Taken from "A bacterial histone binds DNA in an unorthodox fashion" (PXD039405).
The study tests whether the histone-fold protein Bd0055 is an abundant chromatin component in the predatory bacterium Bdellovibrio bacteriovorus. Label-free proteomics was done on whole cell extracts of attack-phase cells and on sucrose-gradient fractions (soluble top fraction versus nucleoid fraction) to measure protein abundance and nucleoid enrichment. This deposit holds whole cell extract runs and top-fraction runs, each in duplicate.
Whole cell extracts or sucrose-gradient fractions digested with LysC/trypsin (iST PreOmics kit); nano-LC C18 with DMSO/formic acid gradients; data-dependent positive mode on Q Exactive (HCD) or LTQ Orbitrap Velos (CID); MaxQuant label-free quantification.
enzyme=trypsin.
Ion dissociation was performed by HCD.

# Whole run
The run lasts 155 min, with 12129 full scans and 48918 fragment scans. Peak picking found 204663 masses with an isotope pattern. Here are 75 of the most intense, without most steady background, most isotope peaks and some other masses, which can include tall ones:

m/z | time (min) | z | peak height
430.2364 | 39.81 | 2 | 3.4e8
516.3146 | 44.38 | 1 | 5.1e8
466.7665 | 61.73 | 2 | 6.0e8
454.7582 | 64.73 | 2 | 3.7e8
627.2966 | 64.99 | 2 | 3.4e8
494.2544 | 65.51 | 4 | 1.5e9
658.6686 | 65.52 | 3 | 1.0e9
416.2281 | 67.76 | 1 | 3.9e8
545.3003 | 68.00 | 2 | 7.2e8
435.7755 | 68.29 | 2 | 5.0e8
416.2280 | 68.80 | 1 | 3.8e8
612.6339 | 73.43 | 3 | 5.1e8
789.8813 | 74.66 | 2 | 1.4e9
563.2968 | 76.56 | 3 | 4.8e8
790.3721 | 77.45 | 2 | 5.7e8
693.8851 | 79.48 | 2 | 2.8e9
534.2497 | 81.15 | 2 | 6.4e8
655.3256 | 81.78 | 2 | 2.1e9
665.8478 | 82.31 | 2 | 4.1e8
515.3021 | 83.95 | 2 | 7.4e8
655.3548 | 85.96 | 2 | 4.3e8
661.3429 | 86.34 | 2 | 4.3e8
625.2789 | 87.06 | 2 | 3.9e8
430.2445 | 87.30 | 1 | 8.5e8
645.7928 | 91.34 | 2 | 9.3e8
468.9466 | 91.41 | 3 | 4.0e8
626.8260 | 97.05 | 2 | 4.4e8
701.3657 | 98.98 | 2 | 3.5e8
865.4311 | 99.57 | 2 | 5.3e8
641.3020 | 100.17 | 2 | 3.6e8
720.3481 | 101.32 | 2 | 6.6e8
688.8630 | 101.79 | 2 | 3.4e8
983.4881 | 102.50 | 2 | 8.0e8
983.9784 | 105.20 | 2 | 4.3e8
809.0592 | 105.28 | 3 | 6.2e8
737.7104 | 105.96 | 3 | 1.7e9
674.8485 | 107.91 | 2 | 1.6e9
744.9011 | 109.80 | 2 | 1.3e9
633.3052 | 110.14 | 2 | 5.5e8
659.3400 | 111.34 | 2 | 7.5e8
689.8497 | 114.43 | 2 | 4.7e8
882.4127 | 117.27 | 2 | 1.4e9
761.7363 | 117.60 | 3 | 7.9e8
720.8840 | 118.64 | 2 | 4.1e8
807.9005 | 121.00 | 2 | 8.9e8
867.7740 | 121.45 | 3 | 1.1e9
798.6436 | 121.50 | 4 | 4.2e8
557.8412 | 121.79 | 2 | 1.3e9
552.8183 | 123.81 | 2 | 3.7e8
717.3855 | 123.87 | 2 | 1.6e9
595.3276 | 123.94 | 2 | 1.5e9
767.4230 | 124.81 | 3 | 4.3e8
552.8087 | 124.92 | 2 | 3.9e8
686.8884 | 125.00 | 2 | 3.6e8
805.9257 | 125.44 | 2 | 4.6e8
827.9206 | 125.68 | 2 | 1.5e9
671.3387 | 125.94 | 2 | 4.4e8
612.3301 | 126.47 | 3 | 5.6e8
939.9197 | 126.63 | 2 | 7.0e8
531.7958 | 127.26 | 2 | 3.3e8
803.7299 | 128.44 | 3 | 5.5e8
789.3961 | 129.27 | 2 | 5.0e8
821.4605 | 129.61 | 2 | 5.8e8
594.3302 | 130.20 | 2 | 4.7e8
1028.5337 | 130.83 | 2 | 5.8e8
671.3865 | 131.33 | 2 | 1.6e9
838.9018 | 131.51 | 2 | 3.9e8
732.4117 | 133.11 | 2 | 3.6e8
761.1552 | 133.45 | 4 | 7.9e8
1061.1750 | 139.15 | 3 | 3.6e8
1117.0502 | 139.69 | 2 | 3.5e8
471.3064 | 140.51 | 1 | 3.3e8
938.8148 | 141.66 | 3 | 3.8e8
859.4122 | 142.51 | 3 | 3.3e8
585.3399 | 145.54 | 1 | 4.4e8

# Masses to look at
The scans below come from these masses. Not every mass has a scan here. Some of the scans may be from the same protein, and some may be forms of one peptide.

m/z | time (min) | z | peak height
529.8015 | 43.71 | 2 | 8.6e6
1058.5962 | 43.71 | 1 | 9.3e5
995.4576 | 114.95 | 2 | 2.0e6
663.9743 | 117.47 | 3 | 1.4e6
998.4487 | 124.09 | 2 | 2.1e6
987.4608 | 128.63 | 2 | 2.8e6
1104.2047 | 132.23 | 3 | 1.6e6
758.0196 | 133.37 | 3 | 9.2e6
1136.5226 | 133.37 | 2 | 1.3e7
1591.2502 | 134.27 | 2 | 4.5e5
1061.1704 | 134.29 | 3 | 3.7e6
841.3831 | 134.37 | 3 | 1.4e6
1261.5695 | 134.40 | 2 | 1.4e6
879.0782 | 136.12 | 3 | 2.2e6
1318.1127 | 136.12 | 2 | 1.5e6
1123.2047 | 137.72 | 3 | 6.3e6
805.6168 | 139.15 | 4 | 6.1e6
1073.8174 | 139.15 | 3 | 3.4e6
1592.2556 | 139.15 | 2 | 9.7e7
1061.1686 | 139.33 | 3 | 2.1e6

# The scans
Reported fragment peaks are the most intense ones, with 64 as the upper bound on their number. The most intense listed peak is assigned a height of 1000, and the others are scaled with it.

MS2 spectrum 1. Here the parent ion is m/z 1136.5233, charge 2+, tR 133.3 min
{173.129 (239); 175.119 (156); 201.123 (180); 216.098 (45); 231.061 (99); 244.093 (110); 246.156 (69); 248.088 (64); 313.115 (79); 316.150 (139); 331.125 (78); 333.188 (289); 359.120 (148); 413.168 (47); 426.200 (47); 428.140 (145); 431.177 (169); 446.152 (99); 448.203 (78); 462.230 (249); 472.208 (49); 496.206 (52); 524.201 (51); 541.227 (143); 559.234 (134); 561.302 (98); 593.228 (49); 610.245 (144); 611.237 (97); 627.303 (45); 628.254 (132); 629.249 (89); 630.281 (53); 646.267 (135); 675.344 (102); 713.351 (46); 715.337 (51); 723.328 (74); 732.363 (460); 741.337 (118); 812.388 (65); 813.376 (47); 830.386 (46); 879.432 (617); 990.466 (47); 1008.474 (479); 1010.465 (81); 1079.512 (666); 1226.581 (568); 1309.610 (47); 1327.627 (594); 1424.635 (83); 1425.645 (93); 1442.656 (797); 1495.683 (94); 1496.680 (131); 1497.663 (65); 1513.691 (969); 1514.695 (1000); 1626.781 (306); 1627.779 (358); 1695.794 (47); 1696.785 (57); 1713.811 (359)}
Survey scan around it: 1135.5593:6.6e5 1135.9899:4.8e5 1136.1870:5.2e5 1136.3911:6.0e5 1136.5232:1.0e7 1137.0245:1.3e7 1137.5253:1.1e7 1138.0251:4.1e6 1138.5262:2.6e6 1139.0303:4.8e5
Sequences that fit: {"SLDDQSLADTFAEFGNVESAR": "almost certain, 99%"}
Identified fragments:
{173.129 (239) <a2>; 175.119 (156) <y1>; 201.123 (180) <b2>; 216.098 (45) <internal-QS>; 231.061 (99) <internal-DD>; 244.093 (110) <internal-DQ>; 246.156 (69) <y2>; 248.088 (64) <unassigned>; 313.115 (79) <internal-DQS-H2O>; 316.150 (139) <b3>; 331.125 (78) <internal-DQS>; 333.188 (289) <y3>; 359.120 (148) <internal-DDQ>; 413.168 (47) <b4-H2O>; 426.200 (47) <unassigned>; 428.140 (145) <unassigned>; 431.177 (169) <b4>; 446.152 (99) <internal-DDQS>; 448.203 (78) <unassigned>; 462.230 (249) <y4>; 472.208 (49) <unassigned>; 496.206 (52) <unassigned>; 524.201 (51) <unassigned>; 541.227 (143) <b5-H2O>; 559.234 (134) <b5>; 561.302 (98) <y5>; 593.228 (49) <unassigned>; 610.245 (144) <unassigned>; 611.237 (97) <unassigned>; 627.303 (45) <unassigned>; 628.254 (132) <b6-H2O>; 629.249 (89) <unassigned>; 630.281 (53) <unassigned>; 646.267 (135) <b6>; 675.344 (102) <y6>; 713.351 (46) <unassigned>; 715.337 (51) <y7-NH3>; 723.328 (74) <unassigned>; 732.363 (460) <y7>; 741.337 (118) <b7-H2O>; 812.388 (65) <unassigned>; 813.376 (47) <unassigned>; 830.386 (46) <b8>; 879.432 (617) <y8>; 990.466 (47) <y9-H2O>; 1008.474 (479) <y9>; 1010.465 (81) <unassigned>; 1079.512 (666) <y10>; 1226.581 (568) <y11>; 1309.610 (47) <y12-H2O>; 1327.627 (594) <y12>; 1424.635 (83) <y13-H2O>; 1425.645 (93) <y13-H2O isotope>; 1442.656 (797) <y13>; 1495.683 (94) <y14-H2O>; 1496.680 (131) <y14-H2O isotope>; 1497.663 (65) <unassigned>; 1513.691 (969) <y14>; 1514.695 (1000) <y14 isotope>; 1626.781 (306) <y15>; 1627.779 (358) <y15 isotope>; 1695.794 (47) <y16-H2O>; 1696.785 (57) <y16-NH3>; 1713.811 (359) <y16>}

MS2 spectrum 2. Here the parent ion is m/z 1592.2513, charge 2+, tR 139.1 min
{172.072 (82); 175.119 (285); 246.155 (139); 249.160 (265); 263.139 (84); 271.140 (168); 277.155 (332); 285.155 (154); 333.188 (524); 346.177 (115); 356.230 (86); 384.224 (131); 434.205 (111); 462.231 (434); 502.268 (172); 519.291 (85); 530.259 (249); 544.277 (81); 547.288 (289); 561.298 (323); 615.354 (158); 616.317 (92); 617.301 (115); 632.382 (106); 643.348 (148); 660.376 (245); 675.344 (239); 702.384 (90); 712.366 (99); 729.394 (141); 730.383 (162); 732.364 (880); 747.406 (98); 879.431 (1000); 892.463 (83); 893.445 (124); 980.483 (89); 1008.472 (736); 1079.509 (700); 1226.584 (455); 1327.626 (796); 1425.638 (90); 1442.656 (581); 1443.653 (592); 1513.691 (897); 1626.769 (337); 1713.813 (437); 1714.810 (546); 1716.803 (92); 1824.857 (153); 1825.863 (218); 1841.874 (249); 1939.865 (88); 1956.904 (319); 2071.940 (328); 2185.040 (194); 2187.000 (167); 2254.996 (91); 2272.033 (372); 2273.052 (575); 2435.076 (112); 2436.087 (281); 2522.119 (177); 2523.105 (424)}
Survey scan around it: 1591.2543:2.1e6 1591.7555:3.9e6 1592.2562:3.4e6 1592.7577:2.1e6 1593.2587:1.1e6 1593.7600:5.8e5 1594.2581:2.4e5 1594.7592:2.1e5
Sequences that fit: {"IYVGNLSYSLDDQSLADTFAEFGNVESAR isolated at M+2": "almost certain, 99%"}
Identified fragments:
{172.072 (82) <internal-GN>; 175.119 (285) <y1>; 246.155 (139) <y2>; 249.160 (265) <a2>; 263.139 (84) <internal-YV>; 271.140 (168) <internal-VGN>; 277.155 (332) <b2>; 285.155 (154) <internal-GNL>; 333.188 (524) <y3>; 346.177 (115) <unassigned>; 356.230 (86) <unassigned>; 384.224 (131) <internal-VGNL>; 434.205 (111) <internal-YVGN>; 462.231 (434) <y4>; 502.268 (172) <unassigned>; 519.291 (85) <a5>; 530.259 (249) <b5-NH3>; 544.277 (81) <y5-NH3>; 547.288 (289) <b5>; 561.298 (323) <y5>; 615.354 (158) <unassigned>; 616.317 (92) <unassigned>; 617.301 (115) <unassigned>; 632.382 (106) <unassigned>; 643.348 (148) <b6-NH3>; 660.376 (245) <b6>; 675.344 (239) <y6>; 702.384 (90) <unassigned>; 712.366 (99) <unassigned>; 729.394 (141) <b7-H2O>; 730.383 (162) <b7-NH3>; 732.364 (880) <y7>; 747.406 (98) <b7>; 879.431 (1000) <y8>; 892.463 (83) <b8-H2O>; 893.445 (124) <b8-NH3>; 980.483 (89) <b9-NH3>; 1008.472 (736) <y9>; 1079.509 (700) <y10>; 1226.584 (455) <y11>; 1327.626 (796) <y12>; 1425.638 (90) <y13-NH3>; 1442.656 (581) <y13>; 1443.653 (592) <y13 isotope>; 1513.691 (897) <y14>; 1626.769 (337) <y15>; 1713.813 (437) <y16>; 1714.810 (546) <y16 isotope>; 1716.803 (92) <unassigned>; 1824.857 (153) <y17-NH3>; 1825.863 (218) <y17-NH3 isotope>; 1841.874 (249) <y17>; 1939.865 (88) <y18-NH3>; 1956.904 (319) <y18>; 2071.940 (328) <y19>; 2185.040 (194) <y20>; 2187.000 (167) <unassigned>; 2254.996 (91) <y21-NH3>; 2272.033 (372) <y21>; 2273.052 (575) <y21 isotope>; 2435.076 (112) <y22>; 2436.087 (281) <y22 isotope>; 2522.119 (177) <y23>; 2523.105 (424) <y23 isotope>}

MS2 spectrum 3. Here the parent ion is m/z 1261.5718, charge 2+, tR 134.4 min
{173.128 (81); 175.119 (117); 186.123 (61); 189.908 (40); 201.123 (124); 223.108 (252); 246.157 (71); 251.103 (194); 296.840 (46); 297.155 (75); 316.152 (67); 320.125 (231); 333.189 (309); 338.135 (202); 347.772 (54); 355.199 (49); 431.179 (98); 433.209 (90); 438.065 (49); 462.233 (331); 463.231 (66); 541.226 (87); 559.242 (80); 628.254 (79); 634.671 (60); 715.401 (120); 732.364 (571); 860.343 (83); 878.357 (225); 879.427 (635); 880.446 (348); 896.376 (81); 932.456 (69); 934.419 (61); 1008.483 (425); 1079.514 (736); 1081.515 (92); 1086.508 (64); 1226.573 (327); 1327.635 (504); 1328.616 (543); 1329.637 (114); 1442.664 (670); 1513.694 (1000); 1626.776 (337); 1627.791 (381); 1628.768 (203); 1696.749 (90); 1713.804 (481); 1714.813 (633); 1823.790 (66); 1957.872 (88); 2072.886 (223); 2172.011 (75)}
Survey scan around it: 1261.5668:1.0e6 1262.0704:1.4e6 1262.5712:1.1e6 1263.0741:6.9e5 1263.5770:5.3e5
Relative to scan 1, this peptide measures about 250.10 Da heavier. Shared peaks include scan 1's y9, y10, y11, y12, y13, y14, y15 and y16. Moved by the same mass: that scan's b6 to 896.38 (b8 here).
Sequences that fit: {"SYSLDDQSLADTFAEFGNVESAR": "almost certain, 99%"}
Identified fragments:
{173.128 (81) <internal-SL-CO>; 175.119 (117) <y1>; 186.123 (61) <unassigned>; 189.908 (40) <unassigned>; 201.123 (124) <internal-SL>; 223.108 (252) <a2>; 246.157 (71) <y2>; 251.103 (194) <b2>; 296.840 (46) <unassigned>; 297.155 (75) <unassigned>; 316.152 (67) <internal-SLD>; 320.125 (231) <b3-H2O>; 333.189 (309) <y3>; 338.135 (202) <b3>; 347.772 (54) <unassigned>; 355.199 (49) <unassigned>; 431.179 (98) <internal-SLDD>; 433.209 (90) <b4-H2O>; 438.065 (49) <unassigned>; 462.233 (331) <y4>; 463.231 (66) <unassigned>; 541.226 (87) <unassigned>; 559.242 (80) <unassigned>; 628.254 (79) <unassigned>; 634.671 (60) <unassigned>; 715.401 (120) <unassigned>; 732.364 (571) <y7>; 860.343 (83) <unassigned>; 878.357 (225) <b8-H2O>; 879.427 (635) <y8>; 880.446 (348) <unassigned>; 896.376 (81) <b8>; 932.456 (69) <unassigned>; 934.419 (61) <unassigned>; 1008.483 (425) <y9>; 1079.514 (736) <y10>; 1081.515 (92) <unassigned>; 1086.508 (64) <unassigned>; 1226.573 (327) <y11>; 1327.635 (504) <y12>; 1328.616 (543) <unassigned>; 1329.637 (114) <unassigned>; 1442.664 (670) <y13>; 1513.694 (1000) <y14>; 1626.776 (337) <y15>; 1627.791 (381) <y15 isotope>; 1628.768 (203) <unassigned>; 1696.749 (90) <unassigned>; 1713.804 (481) <y16>; 1714.813 (633) <y16 isotope>; 1823.790 (66) <unassigned>; 1957.872 (88) <unassigned>; 2072.886 (223) <unassigned>; 2172.011 (75) <unassigned>}

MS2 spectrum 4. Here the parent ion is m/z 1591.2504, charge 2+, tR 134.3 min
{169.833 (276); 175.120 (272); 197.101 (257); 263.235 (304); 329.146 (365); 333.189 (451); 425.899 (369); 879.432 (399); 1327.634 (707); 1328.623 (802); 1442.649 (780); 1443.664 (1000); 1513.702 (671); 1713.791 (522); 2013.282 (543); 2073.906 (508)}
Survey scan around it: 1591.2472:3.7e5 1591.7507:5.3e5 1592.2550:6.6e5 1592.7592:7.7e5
Relative to scan 3, this peptide measures about 659.36 Da heavier. Shared peaks include scan 3's y1, y3, y8, y12, y13, y14 and y16.
Sequences that fit: {"IYVGNLSYSLDDQSLADTFAEFGNVESAR": "highly likely, 90%"}
Identified fragments:
{169.833 (276) <unassigned>; 175.120 (272) <y1>; 197.101 (257) <unassigned>; 263.235 (304) <unassigned>; 329.146 (365) <unassigned>; 333.189 (451) <y3>; 425.899 (369) <unassigned>; 879.432 (399) <y8>; 1327.634 (707) <y12>; 1328.623 (802) <unassigned>; 1442.649 (780) <y13>; 1443.664 (1000) <y13 isotope>; 1513.702 (671) <y14>; 1713.791 (522) <y16>; 2013.282 (543) <unassigned>; 2073.906 (508) <unassigned>}

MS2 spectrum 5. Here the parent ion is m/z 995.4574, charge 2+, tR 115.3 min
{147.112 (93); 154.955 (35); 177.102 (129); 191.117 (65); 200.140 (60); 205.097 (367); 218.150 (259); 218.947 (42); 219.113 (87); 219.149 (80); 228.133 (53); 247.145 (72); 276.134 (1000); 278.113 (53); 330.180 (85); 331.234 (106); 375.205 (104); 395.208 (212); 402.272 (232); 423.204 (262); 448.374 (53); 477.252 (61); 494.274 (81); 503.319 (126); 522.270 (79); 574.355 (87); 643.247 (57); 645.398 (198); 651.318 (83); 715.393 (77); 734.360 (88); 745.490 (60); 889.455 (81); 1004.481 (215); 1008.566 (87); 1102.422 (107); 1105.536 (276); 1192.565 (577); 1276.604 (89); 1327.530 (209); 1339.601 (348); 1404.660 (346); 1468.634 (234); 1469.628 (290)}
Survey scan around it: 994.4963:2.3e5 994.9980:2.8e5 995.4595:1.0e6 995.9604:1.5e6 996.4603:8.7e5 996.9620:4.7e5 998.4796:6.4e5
Sequences that fit: {"GFAFVEM(ox)STDDEAATAIAK": "almost certain, 99%"}
Identified fragments:
{147.112 (93) <y1>; 154.955 (35) <unassigned>; 177.102 (129) <a2>; 191.117 (65) <internal-FA-CO>; 200.140 (60) <y2-H2O>; 205.097 (367) <b2>; 218.150 (259) <y2>; 218.947 (42) <unassigned>; 219.113 (87) <internal-FA>; 219.149 (80) <internal-FV-CO>; 228.133 (53) <unassigned>; 247.145 (72) <internal-FV>; 276.134 (1000) <b3>; 278.113 (53) <unassigned>; 330.180 (85) <unassigned>; 331.234 (106) <y3>; 375.205 (104) <unassigned>; 395.208 (212) <a4>; 402.272 (232) <y4>; 423.204 (262) <b4>; 448.374 (53) <unassigned>; 477.252 (61) <unassigned>; 494.274 (81) <a5>; 503.319 (126) <y5>; 522.270 (79) <b5>; 574.355 (87) <y6>; 643.247 (57) <unassigned>; 645.398 (198) <y7>; 651.318 (83) <b6>; 715.393 (77) <unassigned>; 734.360 (88) <unassigned>; 745.490 (60) <unassigned>; 889.455 (81) <y9>; 1004.481 (215) <y10>; 1008.566 (87) <unassigned>; 1102.422 (107) <unassigned>; 1105.536 (276) <y11>; 1192.565 (577) <y12>; 1276.604 (89) <unassigned>; 1327.530 (209) <b12-H2O>; 1339.601 (348) <y13>; 1404.660 (346) <unassigned>; 1468.634 (234) <y14>; 1469.628 (290) <y14 isotope>}

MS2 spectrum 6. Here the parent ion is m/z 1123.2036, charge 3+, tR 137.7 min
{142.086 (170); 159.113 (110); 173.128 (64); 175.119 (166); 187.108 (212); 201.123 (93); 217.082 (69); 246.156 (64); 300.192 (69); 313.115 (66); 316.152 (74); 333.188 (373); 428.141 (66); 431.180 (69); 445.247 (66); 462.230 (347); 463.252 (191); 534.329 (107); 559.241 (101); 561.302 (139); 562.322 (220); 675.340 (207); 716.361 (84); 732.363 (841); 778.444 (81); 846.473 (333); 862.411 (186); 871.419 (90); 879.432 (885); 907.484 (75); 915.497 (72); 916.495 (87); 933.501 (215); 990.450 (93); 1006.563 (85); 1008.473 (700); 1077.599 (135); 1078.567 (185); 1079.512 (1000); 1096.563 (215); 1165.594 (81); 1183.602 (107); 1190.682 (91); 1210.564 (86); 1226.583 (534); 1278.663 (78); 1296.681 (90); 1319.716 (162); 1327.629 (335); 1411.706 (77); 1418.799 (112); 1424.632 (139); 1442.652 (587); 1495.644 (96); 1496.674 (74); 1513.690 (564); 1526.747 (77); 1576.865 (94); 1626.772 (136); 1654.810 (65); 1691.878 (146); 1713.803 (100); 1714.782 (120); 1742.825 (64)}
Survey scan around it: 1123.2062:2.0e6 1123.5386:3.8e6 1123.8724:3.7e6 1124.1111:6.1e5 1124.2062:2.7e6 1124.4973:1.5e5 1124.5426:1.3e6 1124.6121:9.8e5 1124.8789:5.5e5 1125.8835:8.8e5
Relative to scan 4, the neutral mass is about 186.10 Da heavier. Shared peaks include scan 4's y1, y3, y8, y12, y13, y14 and y16.
Sequences that fit: {"K(cm)IYVGNLSYSLDDQSLADTFAEFGNVESAR": "more likely than not, 75%"}
Identified fragments:
{142.086 (170) <b2-NH3++>; 159.113 (110) <a1>; 173.128 (64) <internal-LS-CO>; 175.119 (166) <y1>; 187.108 (212) <unassigned>; 201.123 (93) <internal-LS>; 217.082 (69) <internal-DT>; 246.156 (64) <y2>; 300.192 (69) <b2>; 313.115 (66) <unassigned>; 316.152 (74) <internal-SLD>; 333.188 (373) <y3>; 428.141 (66) <unassigned>; 431.180 (69) <internal-SLDD>; 445.247 (66) <b3-H2O>; 462.230 (347) <y4>; 463.252 (191) <b3>; 534.329 (107) <a4>; 559.241 (101) <unassigned>; 561.302 (139) <y5>; 562.322 (220) <b4>; 675.340 (207) <y6>; 716.361 (84) <b6-NH3>; 732.363 (841) <y7>; 778.444 (81) <unassigned>; 846.473 (333) <b7>; 862.411 (186) <y8-NH3>; 871.419 (90) <b15++>; 879.432 (885) <y8>; 907.484 (75) <unassigned>; 915.497 (72) <b8-H2O>; 916.495 (87) <unassigned>; 933.501 (215) <b8>; 990.450 (93) <unassigned>; 1006.563 (85) <unassigned>; 1008.473 (700) <y9>; 1077.599 (135) <unassigned>; 1078.567 (185) <b9-H2O>; 1079.512 (1000) <y10>; 1096.563 (215) <b9>; 1165.594 (81) <b10-H2O>; 1183.602 (107) <b10>; 1190.682 (91) <unassigned>; 1210.564 (86) <unassigned>; 1226.583 (534) <y11>; 1278.663 (78) <b11-H2O>; 1296.681 (90) <b11>; 1319.716 (162) <unassigned>; 1327.629 (335) <y12>; 1411.706 (77) <b12>; 1418.799 (112) <unassigned>; 1424.632 (139) <y13-H2O>; 1442.652 (587) <y13>; 1495.644 (96) <unassigned>; 1496.674 (74) <y14-NH3>; 1513.690 (564) <y14>; 1526.747 (77) <b13>; 1576.865 (94) <unassigned>; 1626.772 (136) <y15>; 1654.810 (65) <b14>; 1691.878 (146) <unassigned>; 1713.803 (100) <y16>; 1714.782 (120) <unassigned>; 1742.825 (64) <unassigned>}

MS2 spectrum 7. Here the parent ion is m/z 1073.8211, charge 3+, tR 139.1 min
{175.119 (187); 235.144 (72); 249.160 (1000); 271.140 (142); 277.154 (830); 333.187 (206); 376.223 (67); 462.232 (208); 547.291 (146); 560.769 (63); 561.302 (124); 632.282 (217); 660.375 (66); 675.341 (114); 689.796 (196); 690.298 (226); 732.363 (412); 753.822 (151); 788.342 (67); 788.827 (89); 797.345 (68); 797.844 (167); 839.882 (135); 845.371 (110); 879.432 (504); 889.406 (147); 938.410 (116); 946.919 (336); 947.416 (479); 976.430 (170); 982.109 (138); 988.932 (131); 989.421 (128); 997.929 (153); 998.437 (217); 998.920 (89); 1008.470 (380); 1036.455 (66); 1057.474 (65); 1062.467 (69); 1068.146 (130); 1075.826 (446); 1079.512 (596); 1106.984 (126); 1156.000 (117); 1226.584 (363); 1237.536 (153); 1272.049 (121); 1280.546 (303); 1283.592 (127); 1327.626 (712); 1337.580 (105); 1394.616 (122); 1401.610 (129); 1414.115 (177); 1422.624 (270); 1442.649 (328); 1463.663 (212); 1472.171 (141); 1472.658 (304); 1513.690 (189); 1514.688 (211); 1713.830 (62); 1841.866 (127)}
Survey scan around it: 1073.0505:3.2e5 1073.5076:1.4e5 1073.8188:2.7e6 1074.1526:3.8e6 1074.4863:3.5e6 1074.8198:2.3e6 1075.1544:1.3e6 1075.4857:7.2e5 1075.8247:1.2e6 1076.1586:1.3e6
Relative to scan 4, the neutral mass is about 37.96 Da heavier. Shared peaks include scan 4's y1, y3, y8, y12, y13 and y14.
Sequences that fit: {"IYVGNLSYSLDDQSLADTFAEFGNVESAR plus a potassium ion in place of a proton (+37.956 Da), site not determined": "highly likely, 90%"}
Identified fragments:
{175.119 (187) <y1>; 235.144 (72) <unassigned>; 249.160 (1000) <a2>; 271.140 (142) <internal-VGN>; 277.154 (830) <b2>; 333.187 (206) <y3>; 376.223 (67) <b3>; 462.232 (208) <y4>; 547.291 (146) <b5>; 560.769 (63) <unassigned>; 561.302 (124) <y5>; 632.282 (217) <unassigned>; 660.375 (66) <b6>; 675.341 (114) <y6>; 689.796 (196) <unassigned>; 690.298 (226) <unassigned>; 732.363 (412) <y7>; 753.822 (151) <unassigned>; 788.342 (67) <unassigned>; 788.827 (89) <unassigned>; 797.345 (68) <unassigned>; 797.844 (167) <unassigned>; 839.882 (135) <unassigned>; 845.371 (110) <unassigned>; 879.432 (504) <y8>; 889.406 (147) <unassigned>; 938.410 (116) <unassigned>; 946.919 (336) <unassigned>; 947.416 (479) <unassigned>; 976.430 (170) <unassigned>; 982.109 (138) <unassigned>; 988.932 (131) <y18-H2O++>; 989.421 (128) <y18-NH3++>; 997.929 (153) <y18++>; 998.437 (217) <y18++ isotope>; 998.920 (89) <unassigned>; 1008.470 (380) <y9>; 1036.455 (66) <unassigned>; 1057.474 (65) <unassigned>; 1062.467 (69) <unassigned>; 1068.146 (130) <p-NH3+++>; 1075.826 (446) <unassigned>; 1079.512 (596) <y10>; 1106.984 (126) <unassigned>; 1156.000 (117) <unassigned>; 1226.584 (363) <y11>; 1237.536 (153) <unassigned>; 1272.049 (121) <unassigned>; 1280.546 (303) <y23++>; 1283.592 (127) <unassigned>; 1327.626 (712) <y12>; 1337.580 (105) <unassigned>; 1394.616 (122) <unassigned>; 1401.610 (129) <unassigned>; 1414.115 (177) <y26-NH3++>; 1422.624 (270) <y26++>; 1442.649 (328) <y13>; 1463.663 (212) <unassigned>; 1472.171 (141) <unassigned>; 1472.658 (304) <unassigned>; 1513.690 (189) <y14>; 1514.688 (211) <y14 isotope>; 1713.830 (62) <unassigned>; 1841.866 (127) <y17>}

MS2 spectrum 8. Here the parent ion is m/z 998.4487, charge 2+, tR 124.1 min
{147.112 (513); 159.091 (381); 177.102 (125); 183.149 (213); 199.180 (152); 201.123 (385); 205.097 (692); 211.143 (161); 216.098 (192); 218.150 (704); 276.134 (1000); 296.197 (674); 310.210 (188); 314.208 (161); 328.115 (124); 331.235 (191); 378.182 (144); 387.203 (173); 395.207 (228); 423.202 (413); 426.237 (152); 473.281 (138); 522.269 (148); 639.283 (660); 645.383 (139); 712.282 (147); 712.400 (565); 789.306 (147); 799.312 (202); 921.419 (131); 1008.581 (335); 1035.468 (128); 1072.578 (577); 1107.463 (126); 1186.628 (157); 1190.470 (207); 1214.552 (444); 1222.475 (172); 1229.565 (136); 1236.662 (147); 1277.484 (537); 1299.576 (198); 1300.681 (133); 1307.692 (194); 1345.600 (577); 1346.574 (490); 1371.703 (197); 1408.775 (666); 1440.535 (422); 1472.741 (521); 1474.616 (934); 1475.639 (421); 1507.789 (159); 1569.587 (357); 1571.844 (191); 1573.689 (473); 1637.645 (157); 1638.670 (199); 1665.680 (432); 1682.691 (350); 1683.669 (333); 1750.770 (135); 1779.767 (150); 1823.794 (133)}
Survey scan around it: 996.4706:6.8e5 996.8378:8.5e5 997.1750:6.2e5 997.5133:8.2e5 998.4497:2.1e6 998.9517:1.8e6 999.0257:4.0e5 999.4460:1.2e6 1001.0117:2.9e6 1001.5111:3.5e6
Compared with scan 5, the neutral mass is about 5.98 Da heavier. Recurring here: scan 5's b2, b3, b4, b5, y1, y2, y3 and y7. Shifted by that mass: scan 5's y13 to 1345.60, y14 to 1474.62.
Sequences that fit: {"GFAFVEMSTDDEAATAIAK plus a sodium ion in place of a proton (+21.982 Da), site not determined": "highly likely, 90%"}
Identified fragments:
{147.112 (513) <y1>; 159.091 (381) <unassigned>; 177.102 (125) <a2>; 183.149 (213) <unassigned>; 199.180 (152) <unassigned>; 201.123 (385) <y2-NH3>; 205.097 (692) <b2>; 211.143 (161) <unassigned>; 216.098 (192) <unassigned>; 218.150 (704) <y2>; 276.134 (1000) <b3>; 296.197 (674) <unassigned>; 310.210 (188) <unassigned>; 314.208 (161) <y3-NH3>; 328.115 (124) <unassigned>; 331.235 (191) <y3>; 378.182 (144) <unassigned>; 387.203 (173) <unassigned>; 395.207 (228) <a4>; 423.202 (413) <b4>; 426.237 (152) <unassigned>; 473.281 (138) <unassigned>; 522.269 (148) <b5>; 639.283 (660) <unassigned>; 645.383 (139) <y7>; 712.282 (147) <unassigned>; 712.400 (565) <unassigned>; 789.306 (147) <unassigned>; 799.312 (202) <unassigned>; 921.419 (131) <unassigned>; 1008.581 (335) <unassigned>; 1035.468 (128) <unassigned>; 1072.578 (577) <unassigned>; 1107.463 (126) <b10>; 1186.628 (157) <unassigned>; 1190.470 (207) <unassigned>; 1214.552 (444) <y12>; 1222.475 (172) <b11>; 1229.565 (136) <unassigned>; 1236.662 (147) <unassigned>; 1277.484 (537) <unassigned>; 1299.576 (198) <unassigned>; 1300.681 (133) <unassigned>; 1307.692 (194) <unassigned>; 1345.600 (577) <y13>; 1346.574 (490) <unassigned>; 1371.703 (197) <unassigned>; 1408.775 (666) <unassigned>; 1440.535 (422) <unassigned>; 1472.741 (521) <unassigned>; 1474.616 (934) <y14>; 1475.639 (421) <unassigned>; 1507.789 (159) <unassigned>; 1569.587 (357) <unassigned>; 1571.844 (191) <unassigned>; 1573.689 (473) <y15>; 1637.645 (157) <unassigned>; 1638.670 (199) <unassigned>; 1665.680 (432) <b16>; 1682.691 (350) <unassigned>; 1683.669 (333) <unassigned>; 1750.770 (135) <unassigned>; 1779.767 (150) <unassigned>; 1823.794 (133) <unassigned>}

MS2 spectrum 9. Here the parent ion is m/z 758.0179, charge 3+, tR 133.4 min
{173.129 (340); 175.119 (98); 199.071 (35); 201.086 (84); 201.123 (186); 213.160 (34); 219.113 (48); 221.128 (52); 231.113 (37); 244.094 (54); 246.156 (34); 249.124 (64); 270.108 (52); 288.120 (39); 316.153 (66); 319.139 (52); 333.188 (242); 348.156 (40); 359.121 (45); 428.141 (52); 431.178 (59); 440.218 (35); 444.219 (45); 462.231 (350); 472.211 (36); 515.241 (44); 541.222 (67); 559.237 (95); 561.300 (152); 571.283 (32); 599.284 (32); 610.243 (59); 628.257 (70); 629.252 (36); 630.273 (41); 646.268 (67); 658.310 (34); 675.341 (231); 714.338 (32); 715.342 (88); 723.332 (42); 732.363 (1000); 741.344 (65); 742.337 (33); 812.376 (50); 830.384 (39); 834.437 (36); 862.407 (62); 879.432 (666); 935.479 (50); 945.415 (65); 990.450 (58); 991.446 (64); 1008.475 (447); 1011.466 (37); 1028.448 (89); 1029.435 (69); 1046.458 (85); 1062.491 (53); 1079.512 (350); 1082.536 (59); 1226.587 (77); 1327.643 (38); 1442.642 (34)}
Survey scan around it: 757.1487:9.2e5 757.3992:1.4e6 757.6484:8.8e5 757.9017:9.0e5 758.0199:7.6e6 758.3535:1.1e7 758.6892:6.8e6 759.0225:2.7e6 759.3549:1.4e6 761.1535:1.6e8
Same neutral mass as scan 1, in a different charge state and at about the same time. Shared peaks include that scan's y5, y6, y7, y8, y9, y10, y11 and y13.
Sequences that fit: {"SLDDQSLADTFAEFGNVESAR": "almost certain, 99%"}
Identified fragments:
{173.129 (340) <a2>; 175.119 (98) <y1>; 199.071 (35) <unassigned>; 201.086 (84) <internal-AE>; 201.123 (186) <b2>; 213.160 (34) <unassigned>; 219.113 (48) <internal-FA>; 221.128 (52) <internal-TF-CO>; 231.113 (37) <internal-TF-H2O>; 244.094 (54) <internal-DQ>; 246.156 (34) <y2>; 249.124 (64) <internal-TF>; 270.108 (52) <internal-ADT-H2O>; 288.120 (39) <internal-ADT>; 316.153 (66) <b3>; 319.139 (52) <internal-FGN>; 333.188 (242) <y3>; 348.156 (40) <internal-FAE>; 359.121 (45) <internal-DDQ>; 428.141 (52) <unassigned>; 431.178 (59) <b4>; 440.218 (35) <y8++>; 444.219 (45) <y4-H2O>; 462.231 (350) <y4>; 472.211 (36) <unassigned>; 515.241 (44) <unassigned>; 541.222 (67) <b5-H2O>; 559.237 (95) <b5>; 561.300 (152) <y5>; 571.283 (32) <unassigned>; 599.284 (32) <unassigned>; 610.243 (59) <unassigned>; 628.257 (70) <b6-H2O>; 629.252 (36) <unassigned>; 630.273 (41) <unassigned>; 646.268 (67) <b6>; 658.310 (34) <y6-NH3>; 675.341 (231) <y6>; 714.338 (32) <unassigned>; 715.342 (88) <y7-NH3>; 723.332 (42) <unassigned>; 732.363 (1000) <y7>; 741.344 (65) <b7-H2O>; 742.337 (33) <unassigned>; 812.376 (50) <b8-H2O>; 830.384 (39) <b8>; 834.437 (36) <unassigned>; 862.407 (62) <y8-NH3>; 879.432 (666) <y8>; 935.479 (50) <unassigned>; 945.415 (65) <b9>; 990.450 (58) <unassigned>; 991.446 (64) <y9-NH3>; 1008.475 (447) <y9>; 1011.466 (37) <unassigned>; 1028.448 (89) <b10-H2O>; 1029.435 (69) <b10-NH3>; 1046.458 (85) <b10>; 1062.491 (53) <y10-NH3>; 1079.512 (350) <y10>; 1082.536 (59) <unassigned>; 1226.587 (77) <y11>; 1327.643 (38) <unassigned>; 1442.642 (34) <y13>}

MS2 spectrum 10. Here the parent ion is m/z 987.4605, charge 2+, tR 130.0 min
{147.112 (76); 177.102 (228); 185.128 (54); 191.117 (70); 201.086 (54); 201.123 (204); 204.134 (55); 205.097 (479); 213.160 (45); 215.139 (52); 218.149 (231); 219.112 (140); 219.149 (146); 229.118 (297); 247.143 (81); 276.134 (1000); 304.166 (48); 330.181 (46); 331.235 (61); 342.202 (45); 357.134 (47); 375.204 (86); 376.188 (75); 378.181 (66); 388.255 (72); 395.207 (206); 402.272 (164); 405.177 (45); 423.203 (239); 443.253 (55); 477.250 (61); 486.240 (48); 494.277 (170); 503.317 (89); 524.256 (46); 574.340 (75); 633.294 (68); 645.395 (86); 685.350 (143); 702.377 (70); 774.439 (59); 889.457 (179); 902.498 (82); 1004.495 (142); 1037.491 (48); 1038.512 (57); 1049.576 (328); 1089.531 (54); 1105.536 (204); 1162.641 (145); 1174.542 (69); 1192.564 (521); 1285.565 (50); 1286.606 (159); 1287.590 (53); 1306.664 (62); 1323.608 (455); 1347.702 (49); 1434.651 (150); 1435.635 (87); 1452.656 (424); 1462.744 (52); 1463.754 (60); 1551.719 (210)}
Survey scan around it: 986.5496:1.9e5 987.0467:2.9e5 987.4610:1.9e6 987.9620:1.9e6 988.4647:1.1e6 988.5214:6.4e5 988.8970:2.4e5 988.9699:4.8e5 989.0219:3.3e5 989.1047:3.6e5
Against scan 5, the neutral mass is about 15.99 Da lighter. Recurring here: that scan's y3, y4, y5, y7, y9, y10, y11 and y12. Moved by the same mass: scan 5's y13 to 1323.61, y14 to 1452.66.
Sequences that fit: {"GFAFVEMSTDDEAATAIAK": "almost certain, 99%"}
Identified fragments:
{147.112 (76) <y1>; 177.102 (228) <a2>; 185.128 (54) <internal-AI>; 191.117 (70) <internal-FA-CO>; 201.086 (54) <internal-EA>; 201.123 (204) <y2-NH3>; 204.134 (55) <unassigned>; 205.097 (479) <b2>; 213.160 (45) <unassigned>; 215.139 (52) <unassigned>; 218.149 (231) <y2>; 219.112 (140) <internal-FA>; 219.149 (146) <internal-FV-CO>; 229.118 (297) <internal-VE>; 247.143 (81) <internal-FV>; 276.134 (1000) <b3>; 304.166 (48) <unassigned>; 330.181 (46) <unassigned>; 331.235 (61) <y3>; 342.202 (45) <unassigned>; 357.134 (47) <unassigned>; 375.204 (86) <unassigned>; 376.188 (75) <internal-FVE>; 378.181 (66) <unassigned>; 388.255 (72) <unassigned>; 395.207 (206) <a4>; 402.272 (164) <y4>; 405.177 (45) <unassigned>; 423.203 (239) <b4>; 443.253 (55) <unassigned>; 477.250 (61) <unassigned>; 486.240 (48) <unassigned>; 494.277 (170) <unassigned>; 503.317 (89) <y5>; 524.256 (46) <unassigned>; 574.340 (75) <unassigned>; 633.294 (68) <b6-H2O>; 645.395 (86) <y7>; 685.350 (143) <unassigned>; 702.377 (70) <unassigned>; 774.439 (59) <y8>; 889.457 (179) <y9>; 902.498 (82) <unassigned>; 1004.495 (142) <y10>; 1037.491 (48) <unassigned>; 1038.512 (57) <unassigned>; 1049.576 (328) <unassigned>; 1089.531 (54) <unassigned>; 1105.536 (204) <y11>; 1162.641 (145) <unassigned>; 1174.542 (69) <y12-H2O>; 1192.564 (521) <y12>; 1285.565 (50) <unassigned>; 1286.606 (159) <unassigned>; 1287.590 (53) <unassigned>; 1306.664 (62) <unassigned>; 1323.608 (455) <y13>; 1347.702 (49) <unassigned>; 1434.651 (150) <y14-H2O>; 1435.635 (87) <y14-NH3>; 1452.656 (424) <y14>; 1462.744 (52) <unassigned>; 1463.754 (60) <unassigned>; 1551.719 (210) <y15>}

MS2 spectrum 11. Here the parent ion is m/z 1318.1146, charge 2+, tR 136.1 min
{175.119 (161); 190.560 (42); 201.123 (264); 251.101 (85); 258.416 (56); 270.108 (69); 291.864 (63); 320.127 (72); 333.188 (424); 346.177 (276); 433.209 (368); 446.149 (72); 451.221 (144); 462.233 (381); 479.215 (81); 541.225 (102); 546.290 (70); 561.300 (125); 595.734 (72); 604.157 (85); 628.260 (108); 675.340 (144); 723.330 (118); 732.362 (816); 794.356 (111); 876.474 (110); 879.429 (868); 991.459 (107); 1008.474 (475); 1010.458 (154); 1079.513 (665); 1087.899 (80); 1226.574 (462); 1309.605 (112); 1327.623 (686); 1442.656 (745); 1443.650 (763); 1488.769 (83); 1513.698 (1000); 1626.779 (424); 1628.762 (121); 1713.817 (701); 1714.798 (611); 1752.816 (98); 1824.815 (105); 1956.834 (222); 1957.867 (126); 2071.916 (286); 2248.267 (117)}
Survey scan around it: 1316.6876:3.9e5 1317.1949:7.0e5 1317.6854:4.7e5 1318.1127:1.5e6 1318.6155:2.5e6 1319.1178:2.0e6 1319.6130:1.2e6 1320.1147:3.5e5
Compared with scan 3, the neutral mass is about 113.09 Da heavier. Recurring here: that scan's y9, y10, y11, y12, y13, y14, y15 and y16. Shifted by that mass: that scan's b3 to 451.22 (b4 here).
Sequences that fit: {"LSYSLDDQSLADTFAEFGNVESAR": "almost certain, 99%"}
Identified fragments:
{175.119 (161) <y1>; 190.560 (42) <unassigned>; 201.123 (264) <b2>; 251.101 (85) <internal-SY>; 258.416 (56) <unassigned>; 270.108 (69) <unassigned>; 291.864 (63) <unassigned>; 320.127 (72) <unassigned>; 333.188 (424) <y3>; 346.177 (276) <b3-H2O>; 433.209 (368) <b4-H2O>; 446.149 (72) <internal-DDQS>; 451.221 (144) <b4>; 462.233 (381) <y4>; 479.215 (81) <internal-YSLD>; 541.225 (102) <unassigned>; 546.290 (70) <b5-H2O>; 561.300 (125) <y5>; 595.734 (72) <unassigned>; 604.157 (85) <unassigned>; 628.260 (108) <unassigned>; 675.340 (144) <y6>; 723.330 (118) <unassigned>; 732.362 (816) <y7>; 794.356 (111) <b7>; 876.474 (110) <unassigned>; 879.429 (868) <y8>; 991.459 (107) <y9-NH3>; 1008.474 (475) <y9>; 1010.458 (154) <unassigned>; 1079.513 (665) <y10>; 1087.899 (80) <unassigned>; 1226.574 (462) <y11>; 1309.605 (112) <p-NH3++>; 1327.623 (686) <y12>; 1442.656 (745) <y13>; 1443.650 (763) <y13 isotope>; 1488.769 (83) <unassigned>; 1513.698 (1000) <y14>; 1626.779 (424) <y15>; 1628.762 (121) <unassigned>; 1713.817 (701) <y16>; 1714.798 (611) <unassigned>; 1752.816 (98) <unassigned>; 1824.815 (105) <y17-NH3>; 1956.834 (222) <unassigned>; 1957.867 (126) <unassigned>; 2071.916 (286) <y19>; 2248.267 (117) <unassigned>}

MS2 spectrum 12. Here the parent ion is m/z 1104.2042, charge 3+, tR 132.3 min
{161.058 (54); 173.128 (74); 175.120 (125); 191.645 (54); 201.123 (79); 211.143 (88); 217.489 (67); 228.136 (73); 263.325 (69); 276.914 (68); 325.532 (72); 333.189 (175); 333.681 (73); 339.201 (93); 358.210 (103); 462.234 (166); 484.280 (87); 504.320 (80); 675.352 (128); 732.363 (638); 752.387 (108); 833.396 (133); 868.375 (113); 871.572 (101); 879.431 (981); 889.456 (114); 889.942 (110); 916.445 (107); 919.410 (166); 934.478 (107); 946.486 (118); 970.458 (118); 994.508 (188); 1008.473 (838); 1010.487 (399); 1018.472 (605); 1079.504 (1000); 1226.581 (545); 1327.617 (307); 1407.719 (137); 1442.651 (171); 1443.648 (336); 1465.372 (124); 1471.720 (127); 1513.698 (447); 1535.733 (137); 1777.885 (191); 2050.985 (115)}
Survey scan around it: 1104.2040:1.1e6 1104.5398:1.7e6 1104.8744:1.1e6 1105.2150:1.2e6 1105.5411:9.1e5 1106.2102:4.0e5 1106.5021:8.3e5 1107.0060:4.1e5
Sequences that fit: {"KIYVGNLSYSLDDQSLADTFAEFGNVESAR isolated at M+1": "highly likely, 90%"}
Identified fragments:
{161.058 (54) <unassigned>; 173.128 (74) <internal-LS-CO>; 175.120 (125) <y1>; 191.645 (54) <unassigned>; 201.123 (79) <internal-LS>; 211.143 (88) <unassigned>; 217.489 (67) <unassigned>; 228.136 (73) <internal-NL>; 263.325 (69) <unassigned>; 276.914 (68) <unassigned>; 325.532 (72) <unassigned>; 333.189 (175) <y3>; 333.681 (73) <unassigned>; 339.201 (93) <unassigned>; 358.210 (103) <unassigned>; 462.234 (166) <y4>; 484.280 (87) <unassigned>; 504.320 (80) <b4>; 675.352 (128) <y6>; 732.363 (638) <y7>; 752.387 (108) <unassigned>; 833.396 (133) <unassigned>; 868.375 (113) <unassigned>; 871.572 (101) <unassigned>; 879.431 (981) <y8>; 889.456 (114) <unassigned>; 889.942 (110) <b16-H2O++>; 916.445 (107) <unassigned>; 919.410 (166) <unassigned>; 934.478 (107) <b17++>; 946.486 (118) <unassigned>; 970.458 (118) <unassigned>; 994.508 (188) <unassigned>; 1008.473 (838) <y9>; 1010.487 (399) <unassigned>; 1018.472 (605) <unassigned>; 1079.504 (1000) <y10>; 1226.581 (545) <y11>; 1327.617 (307) <y12>; 1407.719 (137) <unassigned>; 1442.651 (171) <y13>; 1443.648 (336) <y13 isotope>; 1465.372 (124) <unassigned>; 1471.720 (127) <unassigned>; 1513.698 (447) <y14>; 1535.733 (137) <unassigned>; 1777.885 (191) <unassigned>; 2050.985 (115) <unassigned>}

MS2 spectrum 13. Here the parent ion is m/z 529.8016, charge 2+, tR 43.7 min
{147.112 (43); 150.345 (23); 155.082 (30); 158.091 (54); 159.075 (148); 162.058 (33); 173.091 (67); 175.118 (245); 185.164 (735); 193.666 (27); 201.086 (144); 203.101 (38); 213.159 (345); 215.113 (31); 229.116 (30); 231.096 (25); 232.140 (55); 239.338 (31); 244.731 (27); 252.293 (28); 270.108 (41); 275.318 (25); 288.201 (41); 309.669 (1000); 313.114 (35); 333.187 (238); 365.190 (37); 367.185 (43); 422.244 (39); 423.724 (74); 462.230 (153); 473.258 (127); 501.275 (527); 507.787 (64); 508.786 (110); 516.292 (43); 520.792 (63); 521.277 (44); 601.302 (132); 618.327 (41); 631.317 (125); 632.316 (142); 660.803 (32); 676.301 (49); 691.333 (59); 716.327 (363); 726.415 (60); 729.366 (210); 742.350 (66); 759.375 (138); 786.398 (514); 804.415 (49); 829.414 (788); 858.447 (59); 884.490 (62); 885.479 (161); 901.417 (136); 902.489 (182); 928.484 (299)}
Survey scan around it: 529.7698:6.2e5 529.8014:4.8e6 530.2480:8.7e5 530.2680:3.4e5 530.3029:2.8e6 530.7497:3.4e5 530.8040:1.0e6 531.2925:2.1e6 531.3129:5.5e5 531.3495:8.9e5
Sequences that fit: {"IVIDRETGR": "almost certain, 99%"}
Identified fragments:
{147.112 (43) <unassigned>; 150.345 (23) <unassigned>; 155.082 (30) <unassigned>; 158.091 (54) <y1-NH3>; 159.075 (148) <internal-TG>; 162.058 (33) <unassigned>; 173.091 (67) <unassigned>; 175.118 (245) <y1>; 185.164 (735) <a2>; 193.666 (27) <unassigned>; 201.086 (144) <unassigned>; 203.101 (38) <internal-ET-CO>; 213.159 (345) <b2>; 215.113 (31) <y2-NH3>; 229.116 (30) <internal-ID>; 231.096 (25) <internal-ET>; 232.140 (55) <y2>; 239.338 (31) <unassigned>; 244.731 (27) <unassigned>; 252.293 (28) <unassigned>; 270.108 (41) <unassigned>; 275.318 (25) <unassigned>; 288.201 (41) <unassigned>; 309.669 (1000) <y5++>; 313.114 (35) <unassigned>; 333.187 (238) <y3>; 365.190 (37) <unassigned>; 367.185 (43) <y6++>; 422.244 (39) <unassigned>; 423.724 (74) <y7++>; 462.230 (153) <y4>; 473.258 (127) <y8++>; 501.275 (527) <unassigned>; 507.787 (64) <unassigned>; 508.786 (110) <unassigned>; 516.292 (43) <unassigned>; 520.792 (63) <p-H2O++>; 521.277 (44) <unassigned>; 601.302 (132) <y5-NH3>; 618.327 (41) <y5>; 631.317 (125) <unassigned>; 632.316 (142) <unassigned>; 660.803 (32) <unassigned>; 676.301 (49) <unassigned>; 691.333 (59) <unassigned>; 716.327 (363) <y6-NH3>; 726.415 (60) <b6>; 729.366 (210) <unassigned>; 742.350 (66) <unassigned>; 759.375 (138) <unassigned>; 786.398 (514) <unassigned>; 804.415 (49) <unassigned>; 829.414 (788) <y7-NH3>; 858.447 (59) <unassigned>; 884.490 (62) <b8>; 885.479 (161) <unassigned>; 901.417 (136) <unassigned>; 902.489 (182) <unassigned>; 928.484 (299) <y8-NH3>}

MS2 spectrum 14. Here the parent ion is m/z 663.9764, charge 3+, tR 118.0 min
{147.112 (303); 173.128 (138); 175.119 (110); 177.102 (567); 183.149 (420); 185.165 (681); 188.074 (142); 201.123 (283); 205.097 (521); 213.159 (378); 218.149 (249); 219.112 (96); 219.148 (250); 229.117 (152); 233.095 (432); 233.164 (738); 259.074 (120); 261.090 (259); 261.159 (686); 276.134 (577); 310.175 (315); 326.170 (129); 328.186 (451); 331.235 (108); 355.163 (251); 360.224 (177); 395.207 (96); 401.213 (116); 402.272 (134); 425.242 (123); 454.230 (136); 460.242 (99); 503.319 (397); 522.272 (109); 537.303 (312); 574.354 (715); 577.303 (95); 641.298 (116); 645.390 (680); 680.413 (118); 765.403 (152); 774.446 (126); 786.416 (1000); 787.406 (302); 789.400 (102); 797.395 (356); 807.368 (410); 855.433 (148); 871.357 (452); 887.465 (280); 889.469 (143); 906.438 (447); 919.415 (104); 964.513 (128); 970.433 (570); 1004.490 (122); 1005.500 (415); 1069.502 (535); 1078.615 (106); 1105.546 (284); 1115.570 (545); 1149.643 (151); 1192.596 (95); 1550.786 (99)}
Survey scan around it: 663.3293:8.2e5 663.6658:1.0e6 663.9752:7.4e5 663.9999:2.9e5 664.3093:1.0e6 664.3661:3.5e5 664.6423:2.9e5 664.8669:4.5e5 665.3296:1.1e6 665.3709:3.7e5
The same neutral mass as scan 5, in a different charge state, but 3 min later. Recurring here: scan 5's y3, y4, y5, y6, y7, y9, y10 and y11.
Sequences that fit: {"GFAFVEM(ox)STDDEAATAIAK": "almost certain, 99%"}
Identified fragments:
{147.112 (303) <y1>; 173.128 (138) <unassigned>; 175.119 (110) <unassigned>; 177.102 (567) <a2>; 183.149 (420) <unassigned>; 185.165 (681) <unassigned>; 188.074 (142) <unassigned>; 201.123 (283) <y2-NH3>; 205.097 (521) <b2>; 213.159 (378) <unassigned>; 218.149 (249) <y2>; 219.112 (96) <unassigned>; 219.148 (250) <unassigned>; 229.117 (152) <unassigned>; 233.095 (432) <unassigned>; 233.164 (738) <unassigned>; 259.074 (120) <unassigned>; 261.090 (259) <unassigned>; 261.159 (686) <unassigned>; 276.134 (577) <b3>; 310.175 (315) <unassigned>; 326.170 (129) <unassigned>; 328.186 (451) <unassigned>; 331.235 (108) <y3>; 355.163 (251) <unassigned>; 360.224 (177) <unassigned>; 395.207 (96) <unassigned>; 401.213 (116) <unassigned>; 402.272 (134) <y4>; 425.242 (123) <unassigned>; 454.230 (136) <unassigned>; 460.242 (99) <unassigned>; 503.319 (397) <y5>; 522.272 (109) <b5>; 537.303 (312) <unassigned>; 574.354 (715) <y6>; 577.303 (95) <unassigned>; 641.298 (116) <unassigned>; 645.390 (680) <y7>; 680.413 (118) <unassigned>; 765.403 (152) <unassigned>; 774.446 (126) <y8>; 786.416 (1000) <unassigned>; 787.406 (302) <unassigned>; 789.400 (102) <unassigned>; 797.395 (356) <unassigned>; 807.368 (410) <unassigned>; 855.433 (148) <unassigned>; 871.357 (452) <unassigned>; 887.465 (280) <unassigned>; 889.469 (143) <y9>; 906.438 (447) <unassigned>; 919.415 (104) <unassigned>; 964.513 (128) <unassigned>; 970.433 (570) <unassigned>; 1004.490 (122) <y10>; 1005.500 (415) <unassigned>; 1069.502 (535) <unassigned>; 1078.615 (106) <unassigned>; 1105.546 (284) <y11>; 1115.570 (545) <unassigned>; 1149.643 (151) <unassigned>; 1192.596 (95) <unassigned>; 1550.786 (99) <unassigned>}

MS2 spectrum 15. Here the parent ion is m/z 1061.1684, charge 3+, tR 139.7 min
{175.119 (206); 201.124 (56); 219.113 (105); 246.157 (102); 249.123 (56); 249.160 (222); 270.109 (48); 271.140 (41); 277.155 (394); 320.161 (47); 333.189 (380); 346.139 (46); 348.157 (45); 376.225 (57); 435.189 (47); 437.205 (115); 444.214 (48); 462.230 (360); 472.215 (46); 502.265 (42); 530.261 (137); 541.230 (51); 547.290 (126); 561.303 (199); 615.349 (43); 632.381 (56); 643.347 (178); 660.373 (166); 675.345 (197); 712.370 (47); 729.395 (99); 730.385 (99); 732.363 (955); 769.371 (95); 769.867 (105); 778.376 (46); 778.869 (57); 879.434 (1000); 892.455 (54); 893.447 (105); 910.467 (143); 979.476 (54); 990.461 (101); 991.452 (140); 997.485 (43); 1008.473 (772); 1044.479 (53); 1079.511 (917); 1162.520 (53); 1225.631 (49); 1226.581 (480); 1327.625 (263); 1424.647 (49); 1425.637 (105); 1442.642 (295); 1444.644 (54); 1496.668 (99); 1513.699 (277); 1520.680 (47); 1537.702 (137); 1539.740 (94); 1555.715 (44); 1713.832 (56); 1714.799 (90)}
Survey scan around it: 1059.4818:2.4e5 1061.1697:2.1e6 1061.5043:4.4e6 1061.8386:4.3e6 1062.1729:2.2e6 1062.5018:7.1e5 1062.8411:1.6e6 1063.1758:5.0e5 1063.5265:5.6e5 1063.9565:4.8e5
The same neutral mass as scan 4, at another charge, but 5 min later. Shared peaks include scan 4's y1, y3, y8, y12, y13 and y14.
Sequences that fit: {"IYVGNLSYSLDDQSLADTFAEFGNVESAR": "almost certain, 99%"}
Identified fragments:
{175.119 (206) <y1>; 201.124 (56) <internal-LS>; 219.113 (105) <internal-FA>; 246.157 (102) <y2>; 249.123 (56) <internal-TF>; 249.160 (222) <a2>; 270.109 (48) <unassigned>; 271.140 (41) <internal-VGN>; 277.155 (394) <b2>; 320.161 (47) <internal-YVG>; 333.189 (380) <y3>; 346.139 (46) <unassigned>; 348.157 (45) <internal-FAE>; 376.225 (57) <b3>; 435.189 (47) <internal-ADTF>; 437.205 (115) <unassigned>; 444.214 (48) <y4-H2O>; 462.230 (360) <y4>; 472.215 (46) <unassigned>; 502.265 (42) <unassigned>; 530.261 (137) <b5-NH3>; 541.230 (51) <unassigned>; 547.290 (126) <b5>; 561.303 (199) <y5>; 615.349 (43) <unassigned>; 632.381 (56) <a6>; 643.347 (178) <b6-NH3>; 660.373 (166) <b6>; 675.345 (197) <y6>; 712.370 (47) <unassigned>; 729.395 (99) <b7-H2O>; 730.385 (99) <b7-NH3>; 732.363 (955) <y7>; 769.371 (95) <unassigned>; 769.867 (105) <unassigned>; 778.376 (46) <unassigned>; 778.869 (57) <unassigned>; 879.434 (1000) <y8>; 892.455 (54) <b8-H2O>; 893.447 (105) <b8-NH3>; 910.467 (143) <b8>; 979.476 (54) <b9-H2O>; 990.461 (101) <y9-H2O>; 991.452 (140) <y9-NH3>; 997.485 (43) <b9>; 1008.473 (772) <y9>; 1044.479 (53) <unassigned>; 1079.511 (917) <y10>; 1162.520 (53) <unassigned>; 1225.631 (49) <unassigned>; 1226.581 (480) <y11>; 1327.625 (263) <y12>; 1424.647 (49) <y13-H2O>; 1425.637 (105) <y13-NH3>; 1442.642 (295) <y13>; 1444.644 (54) <unassigned>; 1496.668 (99) <y14-NH3>; 1513.699 (277) <y14>; 1520.680 (47) <unassigned>; 1537.702 (137) <b14-H2O>; 1539.740 (94) <unassigned>; 1555.715 (44) <b14>; 1713.832 (56) <y16>; 1714.799 (90) <unassigned>}

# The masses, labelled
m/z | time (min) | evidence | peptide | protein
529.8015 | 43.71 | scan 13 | IVIDRETGR | rbpA
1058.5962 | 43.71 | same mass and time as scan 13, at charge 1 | IVIDRETGR | rbpA
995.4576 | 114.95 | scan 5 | GFAFVEM(ox)STDDEAATAIAK | rbpA
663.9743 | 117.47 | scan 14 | GFAFVEM(ox)STDDEAATAIAK | rbpA
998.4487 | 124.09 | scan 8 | GFAFVEMSTDDEAATAIAK plus a sodium ion in place of a proton (+21.982 Da), site not determined | rbpA
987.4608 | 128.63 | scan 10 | GFAFVEMSTDDEAATAIAK | rbpA
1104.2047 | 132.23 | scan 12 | KIYVGNLSYSLDDQSLADTFAEFGNVESAR isolated at M+1 | rbpA
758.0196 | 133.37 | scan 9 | SLDDQSLADTFAEFGNVESAR | rbpA
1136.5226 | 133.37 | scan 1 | SLDDQSLADTFAEFGNVESAR | rbpA
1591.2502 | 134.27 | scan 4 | IYVGNLSYSLDDQSLADTFAEFGNVESAR | rbpA
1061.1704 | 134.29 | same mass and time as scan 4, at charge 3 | IYVGNLSYSLDDQSLADTFAEFGNVESAR | rbpA
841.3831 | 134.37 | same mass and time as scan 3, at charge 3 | SYSLDDQSLADTFAEFGNVESAR | rbpA
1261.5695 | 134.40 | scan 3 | SYSLDDQSLADTFAEFGNVESAR | rbpA
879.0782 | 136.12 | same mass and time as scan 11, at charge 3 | LSYSLDDQSLADTFAEFGNVESAR | rbpA
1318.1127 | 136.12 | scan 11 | LSYSLDDQSLADTFAEFGNVESAR | rbpA
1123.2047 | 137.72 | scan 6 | K(cm)IYVGNLSYSLDDQSLADTFAEFGNVESAR (uncertain) | rbpA, if the peptide is right
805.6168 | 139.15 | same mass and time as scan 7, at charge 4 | IYVGNLSYSLDDQSLADTFAEFGNVESAR, carrying a potassium ion in place of a proton (+37.956 Da) at an undetermined site | rbpA
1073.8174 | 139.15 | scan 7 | IYVGNLSYSLDDQSLADTFAEFGNVESAR plus a potassium ion in place of a proton (+37.956 Da), site not determined | rbpA
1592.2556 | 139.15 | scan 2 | IYVGNLSYSLDDQSLADTFAEFGNVESAR isolated at M+2 | rbpA
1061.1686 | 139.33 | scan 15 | IYVGNLSYSLDDQSLADTFAEFGNVESAR | rbpA

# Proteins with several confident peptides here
- Scans 1, 2, 3, 4, 5, 7, 8, 9, 10, 11, 12, 13, 14 and 15: 7 peptides of Putative RNA-binding protein (rbpA, Q6MN64). These scans cover residues 4-42 and 45-63 of its 116 residues. Scan 6 may belong here too.